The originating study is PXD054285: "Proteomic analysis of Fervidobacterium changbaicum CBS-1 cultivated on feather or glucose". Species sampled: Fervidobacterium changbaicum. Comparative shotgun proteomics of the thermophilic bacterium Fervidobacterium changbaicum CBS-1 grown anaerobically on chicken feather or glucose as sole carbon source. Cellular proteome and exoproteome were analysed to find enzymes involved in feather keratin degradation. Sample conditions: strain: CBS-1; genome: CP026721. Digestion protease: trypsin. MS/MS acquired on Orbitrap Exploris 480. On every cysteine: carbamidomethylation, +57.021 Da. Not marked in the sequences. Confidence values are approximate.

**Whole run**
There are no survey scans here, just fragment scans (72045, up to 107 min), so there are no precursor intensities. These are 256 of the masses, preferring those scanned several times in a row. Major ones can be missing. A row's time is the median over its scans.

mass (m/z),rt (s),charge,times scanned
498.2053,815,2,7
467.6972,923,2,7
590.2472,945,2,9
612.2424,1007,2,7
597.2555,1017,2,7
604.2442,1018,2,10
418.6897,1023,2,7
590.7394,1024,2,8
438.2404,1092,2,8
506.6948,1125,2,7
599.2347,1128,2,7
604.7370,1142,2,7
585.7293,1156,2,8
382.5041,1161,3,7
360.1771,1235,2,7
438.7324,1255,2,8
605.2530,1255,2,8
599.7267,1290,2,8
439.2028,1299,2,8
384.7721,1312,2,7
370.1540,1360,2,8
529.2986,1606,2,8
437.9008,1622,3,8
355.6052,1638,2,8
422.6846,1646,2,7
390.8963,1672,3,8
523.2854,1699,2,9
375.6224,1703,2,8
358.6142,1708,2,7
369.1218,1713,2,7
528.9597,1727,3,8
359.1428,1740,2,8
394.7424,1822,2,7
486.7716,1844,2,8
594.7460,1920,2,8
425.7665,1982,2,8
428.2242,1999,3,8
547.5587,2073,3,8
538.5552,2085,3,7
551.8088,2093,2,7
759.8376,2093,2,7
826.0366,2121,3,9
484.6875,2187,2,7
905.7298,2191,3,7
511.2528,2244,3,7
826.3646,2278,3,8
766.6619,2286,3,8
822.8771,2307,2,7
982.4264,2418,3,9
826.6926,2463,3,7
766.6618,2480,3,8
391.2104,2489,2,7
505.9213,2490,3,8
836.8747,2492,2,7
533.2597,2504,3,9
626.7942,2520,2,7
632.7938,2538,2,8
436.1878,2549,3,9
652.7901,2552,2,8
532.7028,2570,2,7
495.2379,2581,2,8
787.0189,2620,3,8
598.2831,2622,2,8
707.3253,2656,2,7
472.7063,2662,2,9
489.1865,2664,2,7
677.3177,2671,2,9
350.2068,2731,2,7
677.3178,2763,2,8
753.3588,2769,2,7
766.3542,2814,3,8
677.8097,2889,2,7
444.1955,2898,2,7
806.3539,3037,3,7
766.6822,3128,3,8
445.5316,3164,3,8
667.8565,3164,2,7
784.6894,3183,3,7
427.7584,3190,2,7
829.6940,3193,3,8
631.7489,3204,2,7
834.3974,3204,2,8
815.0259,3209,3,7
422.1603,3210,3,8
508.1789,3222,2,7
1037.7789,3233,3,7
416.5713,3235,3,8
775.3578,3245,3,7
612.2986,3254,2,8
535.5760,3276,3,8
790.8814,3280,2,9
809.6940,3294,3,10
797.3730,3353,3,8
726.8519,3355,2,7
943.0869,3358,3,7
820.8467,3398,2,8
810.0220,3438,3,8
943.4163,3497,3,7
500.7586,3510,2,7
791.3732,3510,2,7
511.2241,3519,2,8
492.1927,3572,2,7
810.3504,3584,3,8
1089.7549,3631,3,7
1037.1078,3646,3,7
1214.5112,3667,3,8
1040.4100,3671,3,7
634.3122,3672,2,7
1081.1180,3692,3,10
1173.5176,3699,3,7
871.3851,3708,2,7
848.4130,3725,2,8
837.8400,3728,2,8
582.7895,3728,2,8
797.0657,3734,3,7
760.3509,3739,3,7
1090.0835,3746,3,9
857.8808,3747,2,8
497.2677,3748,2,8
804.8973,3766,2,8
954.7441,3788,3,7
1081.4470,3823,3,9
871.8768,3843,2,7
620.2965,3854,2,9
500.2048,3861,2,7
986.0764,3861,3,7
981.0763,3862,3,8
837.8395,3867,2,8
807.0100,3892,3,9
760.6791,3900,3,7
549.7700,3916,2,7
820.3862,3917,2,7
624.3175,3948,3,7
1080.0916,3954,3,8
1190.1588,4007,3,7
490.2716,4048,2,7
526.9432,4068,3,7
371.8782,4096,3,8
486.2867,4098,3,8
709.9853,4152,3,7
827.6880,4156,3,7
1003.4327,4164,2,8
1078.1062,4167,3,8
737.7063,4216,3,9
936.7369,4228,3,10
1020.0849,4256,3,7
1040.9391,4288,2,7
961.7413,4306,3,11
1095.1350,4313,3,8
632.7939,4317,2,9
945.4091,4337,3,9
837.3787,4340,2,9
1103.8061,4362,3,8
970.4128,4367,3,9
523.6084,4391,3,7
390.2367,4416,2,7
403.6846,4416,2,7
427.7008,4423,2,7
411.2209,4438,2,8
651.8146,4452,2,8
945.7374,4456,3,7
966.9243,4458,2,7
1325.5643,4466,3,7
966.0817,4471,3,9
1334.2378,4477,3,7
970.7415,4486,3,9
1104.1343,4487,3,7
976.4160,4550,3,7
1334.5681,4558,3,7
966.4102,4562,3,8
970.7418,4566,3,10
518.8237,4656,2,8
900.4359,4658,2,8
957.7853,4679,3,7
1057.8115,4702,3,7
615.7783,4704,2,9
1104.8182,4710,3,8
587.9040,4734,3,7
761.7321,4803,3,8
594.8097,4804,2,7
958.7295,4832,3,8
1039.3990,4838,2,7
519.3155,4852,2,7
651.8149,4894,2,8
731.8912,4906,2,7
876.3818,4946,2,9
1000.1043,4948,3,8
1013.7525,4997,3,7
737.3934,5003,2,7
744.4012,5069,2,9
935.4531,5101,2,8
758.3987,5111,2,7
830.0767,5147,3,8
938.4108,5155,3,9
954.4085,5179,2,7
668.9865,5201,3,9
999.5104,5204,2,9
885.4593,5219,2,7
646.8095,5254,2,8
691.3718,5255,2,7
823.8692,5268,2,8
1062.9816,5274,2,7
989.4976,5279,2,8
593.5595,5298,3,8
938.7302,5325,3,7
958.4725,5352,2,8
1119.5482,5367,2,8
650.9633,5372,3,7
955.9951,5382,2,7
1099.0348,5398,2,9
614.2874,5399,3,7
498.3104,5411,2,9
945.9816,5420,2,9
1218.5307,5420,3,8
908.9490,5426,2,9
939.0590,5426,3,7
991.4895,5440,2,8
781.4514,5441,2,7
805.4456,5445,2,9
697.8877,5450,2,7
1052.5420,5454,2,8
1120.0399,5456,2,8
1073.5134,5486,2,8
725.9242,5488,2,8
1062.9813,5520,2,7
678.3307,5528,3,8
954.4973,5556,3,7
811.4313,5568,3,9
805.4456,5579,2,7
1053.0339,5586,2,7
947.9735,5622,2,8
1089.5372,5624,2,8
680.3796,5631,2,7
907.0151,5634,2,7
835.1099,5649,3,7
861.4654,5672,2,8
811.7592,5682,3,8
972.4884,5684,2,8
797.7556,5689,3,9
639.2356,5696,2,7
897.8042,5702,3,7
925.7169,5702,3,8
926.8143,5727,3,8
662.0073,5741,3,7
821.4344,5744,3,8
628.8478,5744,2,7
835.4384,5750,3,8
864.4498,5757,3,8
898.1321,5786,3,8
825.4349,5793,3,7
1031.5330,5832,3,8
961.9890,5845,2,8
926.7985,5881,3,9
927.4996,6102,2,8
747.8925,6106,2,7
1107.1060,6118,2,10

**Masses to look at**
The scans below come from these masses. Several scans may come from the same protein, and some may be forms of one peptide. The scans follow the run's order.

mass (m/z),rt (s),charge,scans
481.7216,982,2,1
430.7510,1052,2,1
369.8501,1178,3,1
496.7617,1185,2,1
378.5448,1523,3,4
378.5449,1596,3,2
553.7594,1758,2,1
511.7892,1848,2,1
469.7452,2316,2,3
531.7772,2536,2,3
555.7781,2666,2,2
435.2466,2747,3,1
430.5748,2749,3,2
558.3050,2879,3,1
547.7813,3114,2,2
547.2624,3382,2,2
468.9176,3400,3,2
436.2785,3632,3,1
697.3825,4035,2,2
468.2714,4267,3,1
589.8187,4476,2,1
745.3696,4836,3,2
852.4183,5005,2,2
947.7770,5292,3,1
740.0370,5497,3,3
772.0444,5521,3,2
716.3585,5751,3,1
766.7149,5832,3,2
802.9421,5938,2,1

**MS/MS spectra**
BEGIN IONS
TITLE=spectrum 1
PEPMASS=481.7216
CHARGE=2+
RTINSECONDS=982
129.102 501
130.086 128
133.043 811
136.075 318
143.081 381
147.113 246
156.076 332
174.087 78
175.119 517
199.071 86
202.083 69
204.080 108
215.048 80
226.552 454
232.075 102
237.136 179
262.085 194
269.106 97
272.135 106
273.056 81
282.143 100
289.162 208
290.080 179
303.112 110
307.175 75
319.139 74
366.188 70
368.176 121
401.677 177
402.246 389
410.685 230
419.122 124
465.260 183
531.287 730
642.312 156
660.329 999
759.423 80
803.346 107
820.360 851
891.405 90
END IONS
Putative IDs:
  AACEELNR	99%
Protein: Glycine--tRNA ligase beta subunit (glyS, A0ABX5QR21)
Assigned peaks: [(133.043, "immonium C(cam)"), (143.081, "b2+"), (175.119, "y1+"), (204.080, "internal-AC-CO"), (232.075, "internal-AC"), (262.085, "internal-CE-CO"), (272.135, "y2-NH3+"), (289.162, "y2+"), (290.080, "internal-CE"), (303.112, "b3+"), (401.677, "y6-H2O++"), (402.246, "y3+"), (410.685, "y6++"), (419.122, "internal-CEE"), (531.287, "y4+"), (642.312, "y5-H2O+"), (660.329, "y5+"), (820.360, "y6+"), (891.405, "y7+")]

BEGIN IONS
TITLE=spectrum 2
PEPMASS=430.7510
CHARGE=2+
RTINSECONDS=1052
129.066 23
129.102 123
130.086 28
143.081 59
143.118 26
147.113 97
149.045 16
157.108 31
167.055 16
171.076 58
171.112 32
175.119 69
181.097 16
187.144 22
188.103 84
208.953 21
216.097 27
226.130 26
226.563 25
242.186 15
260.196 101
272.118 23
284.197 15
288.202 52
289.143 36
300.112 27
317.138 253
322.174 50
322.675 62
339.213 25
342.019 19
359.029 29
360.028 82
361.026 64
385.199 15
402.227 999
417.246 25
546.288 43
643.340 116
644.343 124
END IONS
Putative IDs:
  RSDTILR	90%
Protein: Glycine--tRNA ligase beta subunit (glyS, A0ABX5QR21)
Assigned peaks: [(157.108, "y1-H2O+"), (175.119, "y1+"), (226.130, "b2-H2O+"), (288.202, "y2+")]

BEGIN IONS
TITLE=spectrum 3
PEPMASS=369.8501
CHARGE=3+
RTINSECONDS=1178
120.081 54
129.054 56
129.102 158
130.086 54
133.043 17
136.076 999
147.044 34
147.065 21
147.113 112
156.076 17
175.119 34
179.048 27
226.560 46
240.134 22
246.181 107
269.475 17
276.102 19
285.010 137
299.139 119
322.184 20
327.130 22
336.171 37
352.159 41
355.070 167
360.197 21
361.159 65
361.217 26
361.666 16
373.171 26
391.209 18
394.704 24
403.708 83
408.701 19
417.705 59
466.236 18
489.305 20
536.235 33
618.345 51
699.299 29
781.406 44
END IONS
Putative IDs:
  YYYEKDVK	99%
Protein: Glycine--tRNA ligase beta subunit (glyS, A0ABX5QR21)
Assigned peaks: [(129.102, "y1-H2O+"), (130.086, "y1-NH3+"), (136.076, "immonium Y"), (147.113, "y1+"), (246.181, "y2+"), (299.139, "a2+"), (327.130, "b2+"), (373.171, "internal-EKD"), (391.209, "y6++"), (489.305, "y4+"), (536.235, "internal-YEKD"), (618.345, "y5+"), (781.406, "y6+")]

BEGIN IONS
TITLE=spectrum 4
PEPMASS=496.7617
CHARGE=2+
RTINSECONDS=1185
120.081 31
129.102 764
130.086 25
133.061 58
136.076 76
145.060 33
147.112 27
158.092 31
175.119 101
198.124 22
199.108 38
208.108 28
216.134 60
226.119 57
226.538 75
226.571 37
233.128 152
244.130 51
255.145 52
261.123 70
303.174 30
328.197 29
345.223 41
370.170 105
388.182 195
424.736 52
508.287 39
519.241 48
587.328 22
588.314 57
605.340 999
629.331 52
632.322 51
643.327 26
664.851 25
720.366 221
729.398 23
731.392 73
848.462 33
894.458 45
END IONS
Putative IDs:
  GSKDPYGLR	99%
Protein: Glycine--tRNA ligase beta subunit (glyS, A0ABX5QR21)
Assigned peaks: [(136.076, "immonium Y"), (145.060, "b2+"), (158.092, "y1-NH3+"), (175.119, "y1+"), (198.124, "internal-SK-H2O"), (216.134, "internal-SK"), (233.128, "internal-PY-CO"), (244.130, "internal-KD"), (255.145, "b3-H2O+"), (261.123, "internal-PY"), (303.174, "y5++"), (328.197, "y3-NH3+"), (345.223, "y3+"), (370.170, "b4-H2O+"), (388.182, "b4+"), (424.736, "y7++"), (508.287, "y4+"), (588.314, "y5-NH3+"), (605.340, "y5+"), (720.366, "y6+"), (848.462, "y7+")]

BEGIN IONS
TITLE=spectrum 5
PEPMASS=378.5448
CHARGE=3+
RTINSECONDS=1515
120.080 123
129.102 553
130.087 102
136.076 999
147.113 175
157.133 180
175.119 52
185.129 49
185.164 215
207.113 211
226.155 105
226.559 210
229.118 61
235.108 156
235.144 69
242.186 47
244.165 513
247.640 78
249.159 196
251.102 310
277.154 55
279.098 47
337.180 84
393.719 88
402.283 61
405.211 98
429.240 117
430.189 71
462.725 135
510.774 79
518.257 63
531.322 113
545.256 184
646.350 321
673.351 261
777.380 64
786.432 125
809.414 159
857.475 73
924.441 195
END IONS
Putative IDs:
  IYALKDGEPK	99%
Protein: Glycine--tRNA ligase beta subunit (glyS, A0ABX5QR21)
Assigned peaks: [(129.102, "y1-H2O+"), (130.087, "y1-NH3+"), (136.076, "immonium Y"), (147.113, "y1+"), (157.133, "internal-AL-CO"), (185.129, "internal-AL"), (207.113, "internal-YA-CO"), (226.155, "y2-H2O+"), (235.108, "internal-YA"), (242.186, "internal-LK"), (244.165, "y2+"), (249.159, "a2+"), (277.154, "b2+"), (337.180, "y6++"), (393.719, "y7++"), (429.240, "y8++"), (510.774, "y9++"), (545.256, "y5+"), (673.351, "y6+"), (786.432, "y7+"), (857.475, "y8+")]

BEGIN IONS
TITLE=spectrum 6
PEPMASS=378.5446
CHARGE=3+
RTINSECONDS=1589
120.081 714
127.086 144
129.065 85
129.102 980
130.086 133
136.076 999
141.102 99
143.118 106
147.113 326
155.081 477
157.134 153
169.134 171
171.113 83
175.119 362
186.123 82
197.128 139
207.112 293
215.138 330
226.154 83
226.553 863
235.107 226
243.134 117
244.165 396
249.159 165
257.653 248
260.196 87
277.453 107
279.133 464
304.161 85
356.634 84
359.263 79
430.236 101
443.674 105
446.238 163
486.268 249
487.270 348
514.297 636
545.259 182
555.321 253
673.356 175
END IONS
The same precursor as scan 5. The peaks in common include that scan's y1+, y2+, y5+ and y6+.
Putative IDs:
  IYALKDGEPK	99%
Protein: Glycine--tRNA ligase beta subunit (glyS, A0ABX5QR21)
Assigned peaks: [(129.102, "y1-H2O+"), (130.086, "y1-NH3+"), (136.076, "immonium Y"), (147.113, "y1+"), (226.154, "y2-H2O+"), (244.165, "y2+"), (249.159, "a2+"), (430.236, "y4+"), (545.259, "y5+"), (673.356, "y6+")]

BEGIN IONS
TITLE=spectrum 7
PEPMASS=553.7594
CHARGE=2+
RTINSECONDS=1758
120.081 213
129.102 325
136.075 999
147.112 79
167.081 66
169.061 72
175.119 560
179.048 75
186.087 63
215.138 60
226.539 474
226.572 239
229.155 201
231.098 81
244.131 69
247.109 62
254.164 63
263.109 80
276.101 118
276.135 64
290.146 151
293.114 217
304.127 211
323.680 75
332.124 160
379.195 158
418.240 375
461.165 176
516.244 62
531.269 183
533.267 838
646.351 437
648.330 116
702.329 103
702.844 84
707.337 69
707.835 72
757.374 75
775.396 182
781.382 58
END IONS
Putative IDs:
  [Gln->pyro-Glu]-QGYEIDKDR	99%
Protein: Glycine--tRNA ligase beta subunit (glyS, A0ABX5QR21)
Assigned peaks: [(136.075, "immonium Y"), (169.061, "b2+"), (175.119, "y1+"), (244.131, "internal-DK"), (290.146, "y2+"), (293.114, "internal-YE"), (304.127, "a3+"), (323.680, "y5++"), (332.124, "b3+"), (379.195, "y6-H2O++"), (418.240, "y3+"), (461.165, "b4+"), (516.244, "y4-NH3+"), (533.267, "y4+"), (646.351, "y5+"), (775.396, "y6+")]

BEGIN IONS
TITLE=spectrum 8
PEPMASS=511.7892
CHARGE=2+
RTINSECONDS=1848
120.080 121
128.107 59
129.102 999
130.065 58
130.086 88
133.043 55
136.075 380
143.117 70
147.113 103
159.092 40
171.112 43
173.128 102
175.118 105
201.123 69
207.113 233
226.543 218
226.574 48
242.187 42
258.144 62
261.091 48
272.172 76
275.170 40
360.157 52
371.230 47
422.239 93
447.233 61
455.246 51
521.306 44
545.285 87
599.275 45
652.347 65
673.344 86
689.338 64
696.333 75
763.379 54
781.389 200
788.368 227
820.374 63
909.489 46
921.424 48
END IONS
Putative IDs:
  LKEMVFQK	99%
Protein: Glycine--tRNA ligase beta subunit (glyS, A0ABX5QR21)
Assigned peaks: [(120.080, "immonium F"), (129.102, "y1-H2O+"), (130.086, "y1-NH3+"), (147.113, "y1+"), (242.187, "b2+"), (258.144, "y2-NH3+"), (275.170, "y2+"), (360.157, "internal-EMV"), (371.230, "b3+"), (422.239, "y3+"), (455.246, "y7++"), (521.306, "y4+"), (652.347, "y5+"), (763.379, "y6-H2O+"), (781.389, "y6+"), (909.489, "y7+")]

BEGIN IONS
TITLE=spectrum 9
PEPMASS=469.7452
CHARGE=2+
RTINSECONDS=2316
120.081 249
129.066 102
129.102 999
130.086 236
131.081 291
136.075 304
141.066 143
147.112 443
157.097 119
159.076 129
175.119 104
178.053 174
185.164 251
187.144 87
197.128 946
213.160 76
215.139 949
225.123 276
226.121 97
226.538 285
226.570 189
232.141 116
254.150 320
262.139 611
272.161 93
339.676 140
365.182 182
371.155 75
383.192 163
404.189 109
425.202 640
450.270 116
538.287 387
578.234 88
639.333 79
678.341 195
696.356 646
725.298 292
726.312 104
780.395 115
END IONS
Putative IDs:
  ELGTLYDK	98%
Protein: Glycine--tRNA ligase beta subunit (glyS, A0ABX5QR21)
Assigned peaks: [(129.102, "y1-H2O+"), (130.086, "y1-NH3+"), (131.081, "internal-GT-CO"), (136.075, "immonium Y"), (141.066, "internal-GT-H2O"), (147.112, "y1+"), (159.076, "internal-GT"), (215.139, "a2+"), (225.123, "b2-H2O+"), (262.139, "y2+"), (272.161, "a3+"), (339.676, "y6-H2O++"), (383.192, "b4-H2O+"), (425.202, "y3+"), (538.287, "y4+"), (639.333, "y5+"), (678.341, "y6-H2O+"), (696.356, "y6+")]

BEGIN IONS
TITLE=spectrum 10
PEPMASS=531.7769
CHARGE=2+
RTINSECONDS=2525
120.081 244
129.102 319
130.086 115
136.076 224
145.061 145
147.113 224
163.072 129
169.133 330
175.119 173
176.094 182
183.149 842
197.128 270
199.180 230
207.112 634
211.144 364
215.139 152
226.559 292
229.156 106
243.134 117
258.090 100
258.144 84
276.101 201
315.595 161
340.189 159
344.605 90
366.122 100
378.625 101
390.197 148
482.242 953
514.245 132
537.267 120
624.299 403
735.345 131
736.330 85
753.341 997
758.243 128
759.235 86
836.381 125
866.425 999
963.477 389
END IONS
Putative IDs:
  VPLESFNEK	99%
Protein: Glycine--tRNA ligase beta subunit (glyS, A0ABX5QR21)
Assigned peaks: [(120.081, "immonium F"), (129.102, "y1-H2O+"), (130.086, "y1-NH3+"), (147.113, "y1+"), (169.133, "a2+"), (183.149, "internal-PL-CO"), (197.128, "b2+"), (211.144, "internal-PL"), (215.139, "internal-LE-CO"), (243.134, "internal-LE"), (258.144, "y2-H2O+"), (340.189, "internal-PLE"), (390.197, "y3+"), (482.242, "y8++"), (537.267, "y4+"), (624.299, "y5+"), (753.341, "y6+"), (866.425, "y7+"), (963.477, "y8+")]

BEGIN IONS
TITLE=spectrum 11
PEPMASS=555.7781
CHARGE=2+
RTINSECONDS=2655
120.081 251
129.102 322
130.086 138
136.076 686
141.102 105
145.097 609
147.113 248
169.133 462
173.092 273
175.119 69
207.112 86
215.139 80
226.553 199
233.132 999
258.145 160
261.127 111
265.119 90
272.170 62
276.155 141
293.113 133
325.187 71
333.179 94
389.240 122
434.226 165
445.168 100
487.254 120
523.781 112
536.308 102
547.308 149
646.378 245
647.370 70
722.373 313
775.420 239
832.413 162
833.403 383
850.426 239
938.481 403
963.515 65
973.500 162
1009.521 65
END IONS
Putative IDs:
  M[Oxidation]IQGEFLEK	99%
Protein: Glycine--tRNA ligase beta subunit (glyS, A0ABX5QR21)
Assigned peaks: [(120.081, "immonium F"), (129.102, "y1-H2O+"), (130.086, "y1-NH3+"), (147.113, "y1+"), (233.132, "a2+"), (258.145, "y2-H2O+"), (261.127, "b2+"), (276.155, "y2+"), (325.187, "b3-CH4SO+"), (333.179, "y5++"), (389.240, "y3+"), (523.781, "precursor-CH4SO++"), (536.308, "y4+"), (722.373, "y6+"), (832.413, "y7-H2O+"), (833.403, "y7-NH3+"), (850.426, "y7+"), (963.515, "y8+")]
Further peaks fit a co-eluting peptide: TAYEVLTGEK [z=2] - b2+ 173.092, y4+ 434.226, y5+ 547.308, y6+ 646.378, y7+ 775.420, y8+ 938.481, y9+ 1009.521

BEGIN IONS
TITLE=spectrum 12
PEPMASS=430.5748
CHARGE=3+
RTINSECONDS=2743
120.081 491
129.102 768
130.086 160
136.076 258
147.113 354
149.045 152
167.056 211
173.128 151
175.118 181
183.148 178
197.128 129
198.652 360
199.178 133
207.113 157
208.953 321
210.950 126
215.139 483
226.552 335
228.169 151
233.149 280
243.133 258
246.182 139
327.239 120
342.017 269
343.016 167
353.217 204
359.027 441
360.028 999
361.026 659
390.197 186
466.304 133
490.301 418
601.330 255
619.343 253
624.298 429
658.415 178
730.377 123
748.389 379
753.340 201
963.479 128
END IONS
Relative to scan 10, this peptide measures about 227.16 Da heavier. Shared peaks include that scan's y1+, y3+, y5+, y6+ and y8+.
Putative IDs:
  VKVPLESFNEK	99%
Protein: Glycine--tRNA ligase beta subunit (glyS, A0ABX5QR21)
Assigned peaks: [(120.081, "immonium F"), (129.102, "y1-H2O+"), (130.086, "y1-NH3+"), (147.113, "y1+"), (228.169, "b2+"), (327.239, "b3+"), (390.197, "y3+"), (624.298, "y5+"), (753.340, "y6+"), (963.479, "y8+")]

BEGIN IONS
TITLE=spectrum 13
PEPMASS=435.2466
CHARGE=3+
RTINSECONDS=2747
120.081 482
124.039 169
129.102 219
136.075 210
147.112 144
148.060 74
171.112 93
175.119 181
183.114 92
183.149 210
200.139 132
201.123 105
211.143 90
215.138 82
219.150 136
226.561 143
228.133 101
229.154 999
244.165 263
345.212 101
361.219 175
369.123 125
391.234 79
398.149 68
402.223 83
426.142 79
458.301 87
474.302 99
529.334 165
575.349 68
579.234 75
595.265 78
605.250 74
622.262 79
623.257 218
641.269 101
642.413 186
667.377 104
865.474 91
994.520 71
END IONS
Against scan 10, this peptide measures about 241.18 Da heavier. Recurring here: that scan's y1+. Shifted by that mass: that scan's y5+ to 865.474 (y7+ here), y6+ to 994.520 (y8+ here).
Putative IDs:
  VPLESFNEKLK	90%
Protein: Glycine--tRNA ligase beta subunit (glyS, A0ABX5QR21)
Assigned peaks: [(120.081, "immonium F"), (129.102, "y1-H2O+"), (147.112, "y1+"), (402.223, "y10+++"), (865.474, "y7+"), (994.520, "y8+")]

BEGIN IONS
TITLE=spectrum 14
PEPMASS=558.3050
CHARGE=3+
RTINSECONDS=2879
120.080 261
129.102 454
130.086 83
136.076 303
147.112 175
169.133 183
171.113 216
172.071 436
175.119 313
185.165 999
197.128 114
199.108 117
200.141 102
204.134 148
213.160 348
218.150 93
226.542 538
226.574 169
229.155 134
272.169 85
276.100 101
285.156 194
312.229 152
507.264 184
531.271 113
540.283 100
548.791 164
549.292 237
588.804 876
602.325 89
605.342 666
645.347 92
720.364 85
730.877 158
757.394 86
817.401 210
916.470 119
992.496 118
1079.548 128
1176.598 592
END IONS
Relative to scan 4, the neutral mass is about 680.38 Da heavier. Shared peaks include scan 4's y1+, y5+ and y6+.
Putative IDs:
  VIGNIPSGSKDPYGLR	90%
Protein: Glycine--tRNA ligase beta subunit (glyS, A0ABX5QR21)
Assigned peaks: [(136.076, "immonium Y"), (171.113, "internal-IG"), (172.071, "internal-GN"), (175.119, "y1+"), (185.165, "a2+"), (213.160, "b2+"), (285.156, "internal-IGN"), (531.271, "y10-H2O++"), (588.804, "y11++"), (605.342, "y5+"), (645.347, "y12++"), (720.364, "y6+"), (730.877, "y14++"), (1079.548, "y10+"), (1176.598, "y11+")]

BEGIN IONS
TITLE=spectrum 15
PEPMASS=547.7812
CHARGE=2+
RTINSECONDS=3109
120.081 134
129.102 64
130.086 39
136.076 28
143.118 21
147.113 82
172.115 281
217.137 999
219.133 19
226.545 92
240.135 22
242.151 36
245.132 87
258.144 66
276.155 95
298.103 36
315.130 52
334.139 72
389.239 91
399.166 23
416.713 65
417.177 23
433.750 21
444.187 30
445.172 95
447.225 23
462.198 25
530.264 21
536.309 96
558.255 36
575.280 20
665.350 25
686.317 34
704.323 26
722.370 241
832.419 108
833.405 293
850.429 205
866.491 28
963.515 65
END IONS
Relative to scan 11, this peptide measures about 15.99 Da lighter. Recurring here: scan 11's y1+, y2+, y3+, y4+, y6+, y7+ and y8+. Moved by the same mass: that scan's b2+ to 245.132.
Putative IDs:
  MIQGEFLEK	99%
Protein: Glycine--tRNA ligase beta subunit (glyS, A0ABX5QR21)
Assigned peaks: [(120.081, "immonium F"), (129.102, "y1-H2O+"), (130.086, "y1-NH3+"), (147.113, "y1+"), (217.137, "a2+"), (242.151, "internal-IQ"), (245.132, "b2+"), (258.144, "y2-H2O+"), (276.155, "y2+"), (315.130, "internal-QGE"), (334.139, "internal-GEF"), (389.239, "y3+"), (416.713, "y7-H2O++"), (447.225, "internal-GEFL"), (462.198, "internal-QGEF"), (536.309, "y4+"), (665.350, "y5+"), (722.370, "y6+"), (832.419, "y7-H2O+"), (833.405, "y7-NH3+"), (850.429, "y7+"), (963.515, "y8+")]

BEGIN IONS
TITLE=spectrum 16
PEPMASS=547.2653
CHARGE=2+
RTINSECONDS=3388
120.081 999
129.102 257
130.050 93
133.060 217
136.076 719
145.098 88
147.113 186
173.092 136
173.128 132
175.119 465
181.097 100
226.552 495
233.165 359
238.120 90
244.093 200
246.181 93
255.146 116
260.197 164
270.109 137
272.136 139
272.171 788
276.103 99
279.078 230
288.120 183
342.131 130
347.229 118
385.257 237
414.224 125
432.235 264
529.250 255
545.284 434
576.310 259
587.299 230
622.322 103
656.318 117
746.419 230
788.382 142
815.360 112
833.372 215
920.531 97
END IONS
Putative IDs:
  FIDMPEDVK	80%
Protein: Glycine--tRNA ligase beta subunit (glyS, A0ABX5QR21), if the peptide is right
Assigned peaks: [(120.081, "immonium F"), (129.102, "y1-H2O+"), (147.113, "y1+"), (233.165, "a2+"), (246.181, "y2+"), (342.131, "internal-PED"), (587.299, "y5+"), (815.360, "y7-H2O+"), (833.372, "y7+")]

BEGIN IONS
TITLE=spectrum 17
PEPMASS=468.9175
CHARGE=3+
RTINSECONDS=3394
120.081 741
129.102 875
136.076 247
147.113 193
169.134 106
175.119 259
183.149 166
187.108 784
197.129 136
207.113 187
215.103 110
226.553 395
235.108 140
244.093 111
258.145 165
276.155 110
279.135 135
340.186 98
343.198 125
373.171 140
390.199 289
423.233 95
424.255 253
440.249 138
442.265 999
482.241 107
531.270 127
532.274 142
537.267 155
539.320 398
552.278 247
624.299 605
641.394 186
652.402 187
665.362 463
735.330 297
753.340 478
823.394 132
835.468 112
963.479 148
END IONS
Compared with scan 12, the neutral mass is about 115.03 Da heavier. Recurring here: scan 12's y1+, y3+, y5+, y6+ and y8+. Moved by the same mass: scan 12's b2+ to 343.198 (b3+ here), b3+ to 442.265 (b4+ here).
Putative IDs:
  DVKVPLESFNEK	99%
Protein: Glycine--tRNA ligase beta subunit (glyS, A0ABX5QR21)
Assigned peaks: [(120.081, "immonium F"), (129.102, "y1-H2O+"), (147.113, "y1+"), (169.134, "internal-VP-CO"), (187.108, "a2+"), (197.129, "internal-VP"), (207.113, "internal-SF-CO"), (215.103, "b2+"), (235.108, "internal-SF"), (244.093, "internal-NE"), (258.145, "y2-H2O+"), (276.155, "y2+"), (340.186, "internal-PLE"), (343.198, "b3+"), (373.171, "y3-NH3+"), (390.199, "y3+"), (424.255, "b4-H2O+"), (442.265, "b4+"), (482.241, "y8++"), (537.267, "y4+"), (539.320, "b5+"), (624.299, "y5+"), (652.402, "b6+"), (735.330, "y6-H2O+"), (753.340, "y6+"), (963.479, "y8+")]

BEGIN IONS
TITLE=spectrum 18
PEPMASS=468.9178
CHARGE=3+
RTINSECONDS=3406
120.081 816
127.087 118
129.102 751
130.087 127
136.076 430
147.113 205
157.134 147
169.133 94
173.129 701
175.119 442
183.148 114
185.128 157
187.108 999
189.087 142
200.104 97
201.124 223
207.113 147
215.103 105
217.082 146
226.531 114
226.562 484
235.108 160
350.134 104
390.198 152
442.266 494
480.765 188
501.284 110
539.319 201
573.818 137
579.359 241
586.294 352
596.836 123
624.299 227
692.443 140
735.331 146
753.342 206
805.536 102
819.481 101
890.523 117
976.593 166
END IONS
Same precursor as scan 17 and at about the same time. Recurring here: scan 17's b2+, b4+, b5+, y1+, y3+, y5+ and y6+.
Putative IDs:
  DVKVPLESFNEK	99%
Protein: Glycine--tRNA ligase beta subunit (glyS, A0ABX5QR21)
Assigned peaks: [(120.081, "immonium F"), (129.102, "y1-H2O+"), (130.087, "y1-NH3+"), (147.113, "y1+"), (187.108, "a2+"), (215.103, "b2+"), (390.198, "y3+"), (442.266, "b4+"), (539.319, "b5+"), (624.299, "y5+"), (735.331, "y6-H2O+"), (753.342, "y6+")]

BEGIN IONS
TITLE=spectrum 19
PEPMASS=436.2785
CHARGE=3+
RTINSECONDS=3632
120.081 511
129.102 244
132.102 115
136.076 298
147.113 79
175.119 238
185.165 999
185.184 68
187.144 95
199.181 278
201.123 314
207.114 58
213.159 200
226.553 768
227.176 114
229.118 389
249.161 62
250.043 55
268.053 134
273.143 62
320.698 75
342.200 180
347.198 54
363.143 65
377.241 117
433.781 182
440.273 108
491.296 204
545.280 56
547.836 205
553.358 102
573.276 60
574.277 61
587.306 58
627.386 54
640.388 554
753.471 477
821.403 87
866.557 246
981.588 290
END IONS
Putative IDs:
  VIIDILSLHKR	99%
Protein: Glycine--tRNA ligase beta subunit (glyS, A0ABX5QR21)
Assigned peaks: [(175.119, "y1+"), (185.165, "a2+"), (199.181, "internal-II-CO"), (201.123, "internal-LS"), (213.159, "b2+"), (227.176, "internal-II"), (229.118, "internal-ID"), (320.698, "y5++"), (342.200, "internal-IID"), (377.241, "y6++"), (433.781, "y7++"), (440.273, "y3+"), (491.296, "y8++"), (547.836, "y9++"), (553.358, "y4+"), (640.388, "y5+"), (753.471, "y6+"), (866.557, "y7+"), (981.588, "y8+")]

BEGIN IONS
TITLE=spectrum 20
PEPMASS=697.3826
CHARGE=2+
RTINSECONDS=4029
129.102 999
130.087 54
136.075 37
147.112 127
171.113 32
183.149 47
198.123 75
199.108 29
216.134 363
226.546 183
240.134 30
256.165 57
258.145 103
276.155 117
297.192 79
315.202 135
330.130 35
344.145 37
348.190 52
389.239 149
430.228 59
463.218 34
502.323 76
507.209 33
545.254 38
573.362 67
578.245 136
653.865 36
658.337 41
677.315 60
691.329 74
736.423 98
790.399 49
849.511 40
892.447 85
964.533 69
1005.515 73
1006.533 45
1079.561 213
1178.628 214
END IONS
Putative IDs:
  SKVDDIYAIIEK	99%
Protein: Glycine--tRNA ligase beta subunit (glyS, A0ABX5QR21)
Assigned peaks: [(129.102, "y1-H2O+"), (130.087, "y1-NH3+"), (136.075, "immonium Y"), (147.112, "y1+"), (198.123, "b2-H2O+"), (199.108, "b2-NH3+"), (216.134, "b2+"), (258.145, "y2-H2O+"), (276.155, "y2+"), (297.192, "b3-H2O+"), (315.202, "b3+"), (330.130, "internal-VDD"), (344.145, "internal-DDI"), (348.190, "internal-IYA"), (389.239, "y3+"), (430.228, "b4+"), (463.218, "internal-DIYA"), (502.323, "y4+"), (507.209, "internal-DDIY"), (545.254, "b5+"), (573.362, "y5+"), (653.865, "y11++"), (658.337, "b6+"), (736.423, "y6+"), (849.511, "y7+"), (892.447, "b8+"), (964.533, "y8+"), (1005.515, "b9+"), (1079.561, "y9+"), (1178.628, "y10+")]

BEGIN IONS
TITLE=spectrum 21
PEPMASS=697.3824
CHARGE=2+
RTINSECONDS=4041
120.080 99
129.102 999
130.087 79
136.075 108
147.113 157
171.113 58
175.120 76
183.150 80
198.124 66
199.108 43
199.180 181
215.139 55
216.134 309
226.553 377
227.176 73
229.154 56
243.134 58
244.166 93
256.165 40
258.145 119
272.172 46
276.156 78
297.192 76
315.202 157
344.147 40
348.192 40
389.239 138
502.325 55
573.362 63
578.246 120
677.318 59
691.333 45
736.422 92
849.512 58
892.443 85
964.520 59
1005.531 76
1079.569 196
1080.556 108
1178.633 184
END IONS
The same precursor as scan 20 and at about the same time. Recurring here: that scan's y2+, y3+, y4+, y5+, y6+, y7+, y9+ and y10+.
Putative IDs:
  SKVDDIYAIIEK	99%
Protein: Glycine--tRNA ligase beta subunit (glyS, A0ABX5QR21)
Assigned peaks: [(129.102, "y1-H2O+"), (130.087, "y1-NH3+"), (136.075, "immonium Y"), (147.113, "y1+"), (198.124, "b2-H2O+"), (199.108, "b2-NH3+"), (199.180, "internal-II-CO"), (215.139, "internal-IE-CO"), (216.134, "b2+"), (227.176, "internal-II"), (243.134, "internal-IE"), (258.145, "y2-H2O+"), (276.156, "y2+"), (297.192, "b3-H2O+"), (315.202, "b3+"), (344.147, "internal-DDI"), (348.192, "internal-IYA"), (389.239, "y3+"), (502.325, "y4+"), (573.362, "y5+"), (736.422, "y6+"), (849.512, "y7+"), (892.443, "b8+"), (1005.531, "b9+"), (1079.569, "y9+"), (1178.633, "y10+")]

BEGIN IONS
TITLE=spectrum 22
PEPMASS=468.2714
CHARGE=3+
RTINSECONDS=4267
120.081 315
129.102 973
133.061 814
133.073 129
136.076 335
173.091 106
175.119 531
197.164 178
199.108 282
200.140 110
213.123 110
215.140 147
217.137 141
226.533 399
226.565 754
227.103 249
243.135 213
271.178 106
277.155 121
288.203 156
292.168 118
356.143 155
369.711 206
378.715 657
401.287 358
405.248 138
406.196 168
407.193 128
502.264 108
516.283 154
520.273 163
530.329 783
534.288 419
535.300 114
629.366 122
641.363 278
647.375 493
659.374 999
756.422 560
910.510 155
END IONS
Putative IDs:
  KYLELPEELIR	99%
Protein: Glycine--tRNA ligase beta subunit (glyS, A0ABX5QR21)
Assigned peaks: [(136.076, "immonium Y"), (175.119, "y1+"), (199.108, "internal-PE-CO"), (215.140, "internal-LE-CO"), (227.103, "internal-PE"), (243.135, "internal-LE"), (271.178, "y2-NH3+"), (277.155, "internal-YL"), (288.203, "y2+"), (292.168, "b2+"), (356.143, "internal-PEE"), (369.711, "y6-H2O++"), (378.715, "y6++"), (401.287, "y3+"), (405.248, "b3+"), (406.196, "internal-YLE"), (516.283, "b4-H2O+"), (530.329, "y4+"), (534.288, "b4+"), (629.366, "b5-H2O+"), (641.363, "y5-H2O+"), (647.375, "b5+"), (659.374, "y5+"), (756.422, "y6+")]

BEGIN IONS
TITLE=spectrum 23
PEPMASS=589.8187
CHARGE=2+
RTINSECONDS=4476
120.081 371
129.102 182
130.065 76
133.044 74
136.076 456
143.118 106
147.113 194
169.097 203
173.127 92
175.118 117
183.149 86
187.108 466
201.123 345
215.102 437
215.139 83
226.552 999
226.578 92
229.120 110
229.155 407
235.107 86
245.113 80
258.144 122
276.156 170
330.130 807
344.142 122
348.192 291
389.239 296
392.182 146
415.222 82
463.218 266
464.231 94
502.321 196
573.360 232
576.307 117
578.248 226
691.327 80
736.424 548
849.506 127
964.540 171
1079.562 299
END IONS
Compared with scan 21, the neutral mass is about 215.13 Da lighter. Shared peaks include that scan's y1+, y2+, y3+, y4+, y5+, y6+, y7+ and y9+.
Putative IDs:
  VDDIYAIIEK	99%
Protein: Glycine--tRNA ligase beta subunit (glyS, A0ABX5QR21)
Assigned peaks: [(129.102, "y1-H2O+"), (136.076, "immonium Y"), (147.113, "y1+"), (187.108, "a2+"), (201.123, "internal-DI-CO"), (215.102, "b2+"), (229.120, "internal-DI"), (235.107, "internal-YA"), (258.144, "y2-H2O+"), (276.156, "y2+"), (330.130, "b3+"), (344.142, "internal-DDI"), (348.192, "internal-IYA"), (389.239, "y3+"), (392.182, "internal-DIY"), (463.218, "internal-DIYA"), (502.321, "y4+"), (573.360, "y5+"), (736.424, "y6+"), (849.506, "y7+"), (964.540, "y8+"), (1079.562, "y9+")]

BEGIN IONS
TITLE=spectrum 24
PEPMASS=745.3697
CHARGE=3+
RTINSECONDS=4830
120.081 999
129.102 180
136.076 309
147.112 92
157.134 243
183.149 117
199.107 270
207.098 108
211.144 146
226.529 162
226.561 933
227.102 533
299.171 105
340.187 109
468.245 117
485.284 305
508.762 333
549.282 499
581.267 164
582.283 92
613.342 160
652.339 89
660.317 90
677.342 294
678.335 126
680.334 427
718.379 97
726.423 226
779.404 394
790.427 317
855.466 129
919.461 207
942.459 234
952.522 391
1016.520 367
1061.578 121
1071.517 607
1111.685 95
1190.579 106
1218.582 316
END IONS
Putative IDs:
  ADIGSHVVYEFPELQGIM[Oxidation]GR	99%
Protein: Glycine--tRNA ligase beta subunit (glyS, A0ABX5QR21)
Assigned peaks: [(120.081, "immonium F"), (136.076, "immonium Y"), (199.107, "internal-PE-CO"), (227.102, "internal-PE"), (299.171, "internal-LQG"), (340.187, "internal-PEL"), (468.245, "internal-PELQ"), (485.284, "y5-CH4SO+"), (508.762, "y9++"), (549.282, "y5+"), (581.267, "b6+"), (613.342, "y6-CH4SO+"), (652.339, "a7+"), (660.317, "y6-NH3+"), (677.342, "y6+"), (680.334, "b7+"), (726.423, "y7-CH4SO+"), (779.404, "b8+"), (790.427, "y7+"), (855.466, "y8-CH4SO+"), (919.461, "y8+"), (942.459, "b9+"), (952.522, "y9-CH4SO+"), (1016.520, "y9+"), (1071.517, "b10+"), (1190.579, "a11+"), (1218.582, "b11+")]

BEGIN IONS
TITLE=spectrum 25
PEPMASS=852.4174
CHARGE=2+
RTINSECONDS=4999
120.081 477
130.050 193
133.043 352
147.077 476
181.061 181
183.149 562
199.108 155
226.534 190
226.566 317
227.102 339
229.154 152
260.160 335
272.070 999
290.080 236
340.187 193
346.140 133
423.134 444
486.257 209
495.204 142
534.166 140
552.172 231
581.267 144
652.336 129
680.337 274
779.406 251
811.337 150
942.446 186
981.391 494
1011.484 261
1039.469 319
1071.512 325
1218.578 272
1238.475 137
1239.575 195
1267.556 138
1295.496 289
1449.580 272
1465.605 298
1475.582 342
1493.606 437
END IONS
Relative to scan 24, this peptide measures about 530.27 Da lighter. Shared peaks include that scan's b6+, b7+, b8+, b10+ and b11+. Shifted by that mass: scan 24's y6+ to 147.077 (y1+ here), y7+ to 260.160 (y2+ here), y9+ to 486.257 (y4+ here).
Putative IDs:
  ADIGSHVVYEFPELQ	99%
Protein: Glycine--tRNA ligase beta subunit (glyS, A0ABX5QR21)
Assigned peaks: [(120.081, "immonium F"), (130.050, "y1-NH3+"), (147.077, "y1+"), (260.160, "y2+"), (340.187, "internal-PEL"), (486.257, "y4+"), (581.267, "b6+"), (680.337, "b7+"), (779.406, "b8+"), (1071.512, "b10+"), (1218.578, "b11+")]

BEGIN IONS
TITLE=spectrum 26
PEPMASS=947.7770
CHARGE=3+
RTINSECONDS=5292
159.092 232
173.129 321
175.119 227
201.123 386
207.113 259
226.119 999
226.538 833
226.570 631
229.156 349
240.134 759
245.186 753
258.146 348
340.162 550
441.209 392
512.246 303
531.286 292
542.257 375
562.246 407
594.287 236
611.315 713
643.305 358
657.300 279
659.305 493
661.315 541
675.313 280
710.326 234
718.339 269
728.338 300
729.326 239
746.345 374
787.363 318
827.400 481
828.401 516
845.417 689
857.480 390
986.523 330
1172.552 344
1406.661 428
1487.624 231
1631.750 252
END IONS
Putative IDs:
  DVAWGIEEHCSSDPGTIEGAVVGIADR isolated at M+1	60%
Protein: Glycine--tRNA ligase beta subunit (glyS, A0ABX5QR21), if the peptide is right
Assigned peaks: [(159.092, "immonium W"), (175.119, "y1+"), (258.146, "a3+"), (531.286, "y5+"), (857.480, "y9+"), (986.523, "y10+")]

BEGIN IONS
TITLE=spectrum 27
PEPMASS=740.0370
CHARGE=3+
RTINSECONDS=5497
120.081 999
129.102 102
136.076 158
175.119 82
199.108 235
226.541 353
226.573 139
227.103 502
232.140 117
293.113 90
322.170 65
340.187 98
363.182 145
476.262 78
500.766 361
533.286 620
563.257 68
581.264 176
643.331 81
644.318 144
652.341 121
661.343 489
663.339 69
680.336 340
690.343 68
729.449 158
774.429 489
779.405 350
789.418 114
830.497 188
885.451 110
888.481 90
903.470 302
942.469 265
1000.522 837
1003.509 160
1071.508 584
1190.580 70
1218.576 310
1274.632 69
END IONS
Against scan 24, this peptide measures about 16.00 Da lighter. Shared peaks include that scan's b6+, b7+, b8+, b9+, b10+ and b11+. Moved by the same mass: scan 24's y5+ to 533.286, y6+ to 661.343, y7+ to 774.429, y8+ to 903.470, y9+ to 1000.522.
Putative IDs:
  ADIGSHVVYEFPELQGIMGR	99%
Protein: Glycine--tRNA ligase beta subunit (glyS, A0ABX5QR21)
Assigned peaks: [(120.081, "immonium F"), (136.076, "immonium Y"), (175.119, "y1+"), (199.108, "internal-PE-CO"), (227.103, "internal-PE"), (232.140, "y2+"), (293.113, "internal-YE"), (340.187, "internal-PEL"), (363.182, "y3+"), (476.262, "y4+"), (500.766, "y9++"), (533.286, "y5+"), (563.257, "b6-H2O+"), (581.264, "b6+"), (644.318, "y6-NH3+"), (652.341, "a7+"), (661.343, "y6+"), (680.336, "b7+"), (774.429, "y7+"), (779.405, "b8+"), (885.451, "y8-H2O+"), (903.470, "y8+"), (942.469, "b9+"), (1000.522, "y9+"), (1071.508, "b10+"), (1190.580, "a11+"), (1218.576, "b11+")]
Further peaks fit a co-eluting peptide: KVFEGEVVDVDGLTGIVDVVK [z=3] - b6+ 690.343, y7+ 729.449, b7+ 789.418, y8+ 830.497, b8+ 888.481, b9+ 1003.509, b12+ 1274.632

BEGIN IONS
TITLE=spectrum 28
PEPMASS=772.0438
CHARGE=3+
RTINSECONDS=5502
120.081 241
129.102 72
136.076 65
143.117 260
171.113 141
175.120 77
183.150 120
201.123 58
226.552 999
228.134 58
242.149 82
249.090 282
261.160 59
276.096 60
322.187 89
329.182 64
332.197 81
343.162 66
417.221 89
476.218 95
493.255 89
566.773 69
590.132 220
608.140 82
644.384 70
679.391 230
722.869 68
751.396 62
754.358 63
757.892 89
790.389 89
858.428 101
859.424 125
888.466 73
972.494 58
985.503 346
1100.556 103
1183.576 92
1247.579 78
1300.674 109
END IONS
Putative IDs:
  M[Oxidation]TNLFLAFIDM[Oxidation]PEDVKGNAR	99%
Protein: Glycine--tRNA ligase beta subunit (glyS, A0ABX5QR21)
Assigned peaks: [(120.081, "immonium F"), (175.120, "y1+"), (249.090, "b2+"), (329.182, "internal-TNL"), (332.197, "internal-FLA"), (417.221, "y4+"), (476.218, "b4+"), (493.255, "y9++"), (566.773, "y10++"), (644.384, "y6+"), (754.358, "y13++"), (790.389, "b7-NH3+"), (888.466, "y8+"), (985.503, "y9+"), (1183.576, "y11-CH4SO+"), (1247.579, "y11+")]

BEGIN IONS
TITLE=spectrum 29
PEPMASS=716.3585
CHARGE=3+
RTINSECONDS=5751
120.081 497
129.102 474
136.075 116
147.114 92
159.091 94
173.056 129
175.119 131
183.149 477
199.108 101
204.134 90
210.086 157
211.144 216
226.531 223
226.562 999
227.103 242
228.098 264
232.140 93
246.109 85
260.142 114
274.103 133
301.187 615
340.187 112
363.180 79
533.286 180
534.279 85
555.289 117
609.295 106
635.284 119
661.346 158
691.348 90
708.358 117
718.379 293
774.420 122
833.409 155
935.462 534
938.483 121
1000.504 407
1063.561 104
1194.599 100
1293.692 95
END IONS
Against scan 27, the neutral mass is about 71.04 Da lighter. Shared peaks include scan 27's y1+, y2+, y3+, y5+, y6+ and y7+. Moved by the same mass: scan 27's b7+ to 609.295 (b6+ here), b8+ to 708.358 (b7+ here).
Putative IDs:
  DIGSHVVYEFPELQGIMGR	90%
Protein: Glycine--tRNA ligase beta subunit (glyS, A0ABX5QR21)
Assigned peaks: [(120.081, "immonium F"), (136.075, "immonium Y"), (175.119, "y1+"), (232.140, "y2+"), (363.180, "y3+"), (533.286, "y5+"), (609.295, "b6+"), (661.346, "y6+"), (708.358, "b7+"), (774.420, "y7+")]

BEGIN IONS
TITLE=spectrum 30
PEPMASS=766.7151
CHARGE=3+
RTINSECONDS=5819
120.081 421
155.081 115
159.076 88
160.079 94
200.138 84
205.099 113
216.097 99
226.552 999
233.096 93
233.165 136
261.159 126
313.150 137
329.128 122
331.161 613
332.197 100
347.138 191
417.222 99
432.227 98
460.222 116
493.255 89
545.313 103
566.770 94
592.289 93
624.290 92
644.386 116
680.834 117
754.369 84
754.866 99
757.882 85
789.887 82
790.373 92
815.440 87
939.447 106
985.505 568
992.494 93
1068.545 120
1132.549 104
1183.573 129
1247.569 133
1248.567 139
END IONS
Against scan 28, the neutral mass is about 15.99 Da lighter. The peaks in common include scan 28's y4+, y6+, y9+, y9++, y10++, y11+ and y13++. Moved by the same mass: scan 28's b4+ to 460.222.
Putative IDs:
  MTNLFLAFIDM[Oxidation]PEDVKGNAR	99%
Protein: Glycine--tRNA ligase beta subunit (glyS, A0ABX5QR21)
Assigned peaks: [(120.081, "immonium F"), (205.099, "a2+"), (216.097, "internal-TN"), (233.096, "b2+"), (233.165, "internal-LF-CO"), (261.159, "internal-LF"), (329.128, "b3-H2O+"), (332.197, "internal-FLA"), (347.138, "b3+"), (417.222, "y4+"), (432.227, "a4+"), (460.222, "b4+"), (493.255, "y9++"), (545.313, "y5+"), (566.770, "y10++"), (592.289, "y11-CH4SO++"), (624.290, "y11++"), (644.386, "y6+"), (680.834, "y12++"), (754.369, "y13++"), (754.866, "y13++ 13C"), (757.882, "y14-CH4SO++"), (789.887, "y14++"), (985.505, "y9+"), (1068.545, "y10-CH4SO+"), (1132.549, "y10+"), (1183.573, "y11-CH4SO+"), (1247.569, "y11+"), (1248.567, "y11+ 13C")]

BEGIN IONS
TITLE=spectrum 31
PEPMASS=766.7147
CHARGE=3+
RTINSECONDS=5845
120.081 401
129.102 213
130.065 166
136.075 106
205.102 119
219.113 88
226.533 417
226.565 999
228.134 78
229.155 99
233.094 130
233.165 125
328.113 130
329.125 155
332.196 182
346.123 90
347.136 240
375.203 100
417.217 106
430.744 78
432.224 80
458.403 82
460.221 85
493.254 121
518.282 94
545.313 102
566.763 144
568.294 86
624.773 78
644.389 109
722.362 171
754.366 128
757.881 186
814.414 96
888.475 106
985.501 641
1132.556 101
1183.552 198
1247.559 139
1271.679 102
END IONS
The same precursor as scan 30 and at about the same time. Recurring here: scan 30's b3+, b4+, y4+, y5+, y9+, y9++, y11+ and y13++.
Putative IDs:
  MTNLFLAFIDM[Oxidation]PEDVKGNAR	99%
Protein: Glycine--tRNA ligase beta subunit (glyS, A0ABX5QR21)
Assigned peaks: [(120.081, "immonium F"), (205.102, "a2+"), (233.094, "b2+"), (329.125, "b3-H2O+"), (332.196, "internal-FLA"), (347.136, "b3+"), (375.203, "internal-NLF"), (417.217, "y4+"), (432.224, "a4+"), (460.221, "b4+"), (493.254, "y9++"), (545.313, "y5+"), (722.362, "y13-CH4SO++"), (754.366, "y13++"), (985.501, "y9+"), (1247.559, "y11+")]

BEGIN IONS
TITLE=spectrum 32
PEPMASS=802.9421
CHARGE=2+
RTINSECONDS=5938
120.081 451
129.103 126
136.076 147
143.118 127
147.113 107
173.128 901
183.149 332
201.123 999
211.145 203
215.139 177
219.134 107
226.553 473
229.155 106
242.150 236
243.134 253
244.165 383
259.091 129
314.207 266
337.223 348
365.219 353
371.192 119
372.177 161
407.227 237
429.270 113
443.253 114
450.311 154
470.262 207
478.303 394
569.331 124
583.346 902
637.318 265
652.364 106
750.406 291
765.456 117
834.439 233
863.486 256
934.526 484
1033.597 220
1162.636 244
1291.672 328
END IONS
Putative IDs:
  SLIEEVAILTEYPK	99%
Protein: Glycine--tRNA ligase beta subunit (glyS, A0ABX5QR21)
Assigned peaks: [(129.103, "y1-H2O+"), (136.076, "immonium Y"), (147.113, "y1+"), (173.128, "a2+"), (201.123, "b2+"), (215.139, "internal-LT"), (243.134, "internal-IE"), (244.165, "y2+"), (259.091, "internal-EE"), (314.207, "b3+"), (372.177, "internal-IEE"), (407.227, "y3+"), (443.253, "b4+"), (637.318, "y5+"), (750.406, "y6+"), (863.486, "y7+"), (934.526, "y8+"), (1033.597, "y9+"), (1162.636, "y10+"), (1291.672, "y11+")]

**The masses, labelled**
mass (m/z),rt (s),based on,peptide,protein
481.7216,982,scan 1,AACEELNR,glyS
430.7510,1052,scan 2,RSDTILR,glyS
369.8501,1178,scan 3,YYYEKDVK,glyS
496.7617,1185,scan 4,GSKDPYGLR,glyS
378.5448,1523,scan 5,IYALKDGEPK,glyS
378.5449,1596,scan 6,IYALKDGEPK,glyS
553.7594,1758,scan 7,[Gln->pyro-Glu]-QGYEIDKDR,glyS
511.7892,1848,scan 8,LKEMVFQK,glyS
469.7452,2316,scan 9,ELGTLYDK,glyS
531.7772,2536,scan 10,VPLESFNEK,glyS
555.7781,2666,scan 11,M[Oxidation]IQGEFLEK,glyS
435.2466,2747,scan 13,VPLESFNEKLK,glyS
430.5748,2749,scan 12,VKVPLESFNEK,glyS
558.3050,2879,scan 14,VIGNIPSGSKDPYGLR,glyS
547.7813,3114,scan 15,MIQGEFLEK,glyS
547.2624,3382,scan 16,FIDMPEDVK (uncertain),"glyS, if the peptide is right"
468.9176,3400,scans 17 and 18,DVKVPLESFNEK,glyS
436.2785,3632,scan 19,VIIDILSLHKR,glyS
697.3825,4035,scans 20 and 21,SKVDDIYAIIEK,glyS
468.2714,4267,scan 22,KYLELPEELIR,glyS
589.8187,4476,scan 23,VDDIYAIIEK,glyS
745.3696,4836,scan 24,ADIGSHVVYEFPELQGIM[Oxidation]GR,glyS
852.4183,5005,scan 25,ADIGSHVVYEFPELQ,glyS
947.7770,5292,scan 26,DVAWGIEEHCSSDPGTIEGAVVGIADR isolated at M+1 (uncertain),"glyS, if the peptide is right"
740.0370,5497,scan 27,ADIGSHVVYEFPELQGIMGR,glyS
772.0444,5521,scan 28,M[Oxidation]TNLFLAFIDM[Oxidation]PEDVKGNAR,glyS
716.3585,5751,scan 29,DIGSHVVYEFPELQGIMGR,glyS
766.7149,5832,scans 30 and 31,MTNLFLAFIDM[Oxidation]PEDVKGNAR,glyS
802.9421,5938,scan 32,SLIEEVAILTEYPK,glyS

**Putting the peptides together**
- Scans 1, 2, 3, 4, 5, 6, 7, 8, 9, 10, 11, 12, 13, 14, 15, 17, 18, 19, 20, 21, 22, 23, 24, 25, 27, 28, 29, 30, 31 and 32: 23 peptides of Glycine--tRNA ligase beta subunit (glyS, A0ABX5QR21). These scans cover residues 229-270, 288-307, 323-355, 365-381, 388-417, 453-480 and 493-500 of its 673 residues. Scans 16 and 26 may belong here too.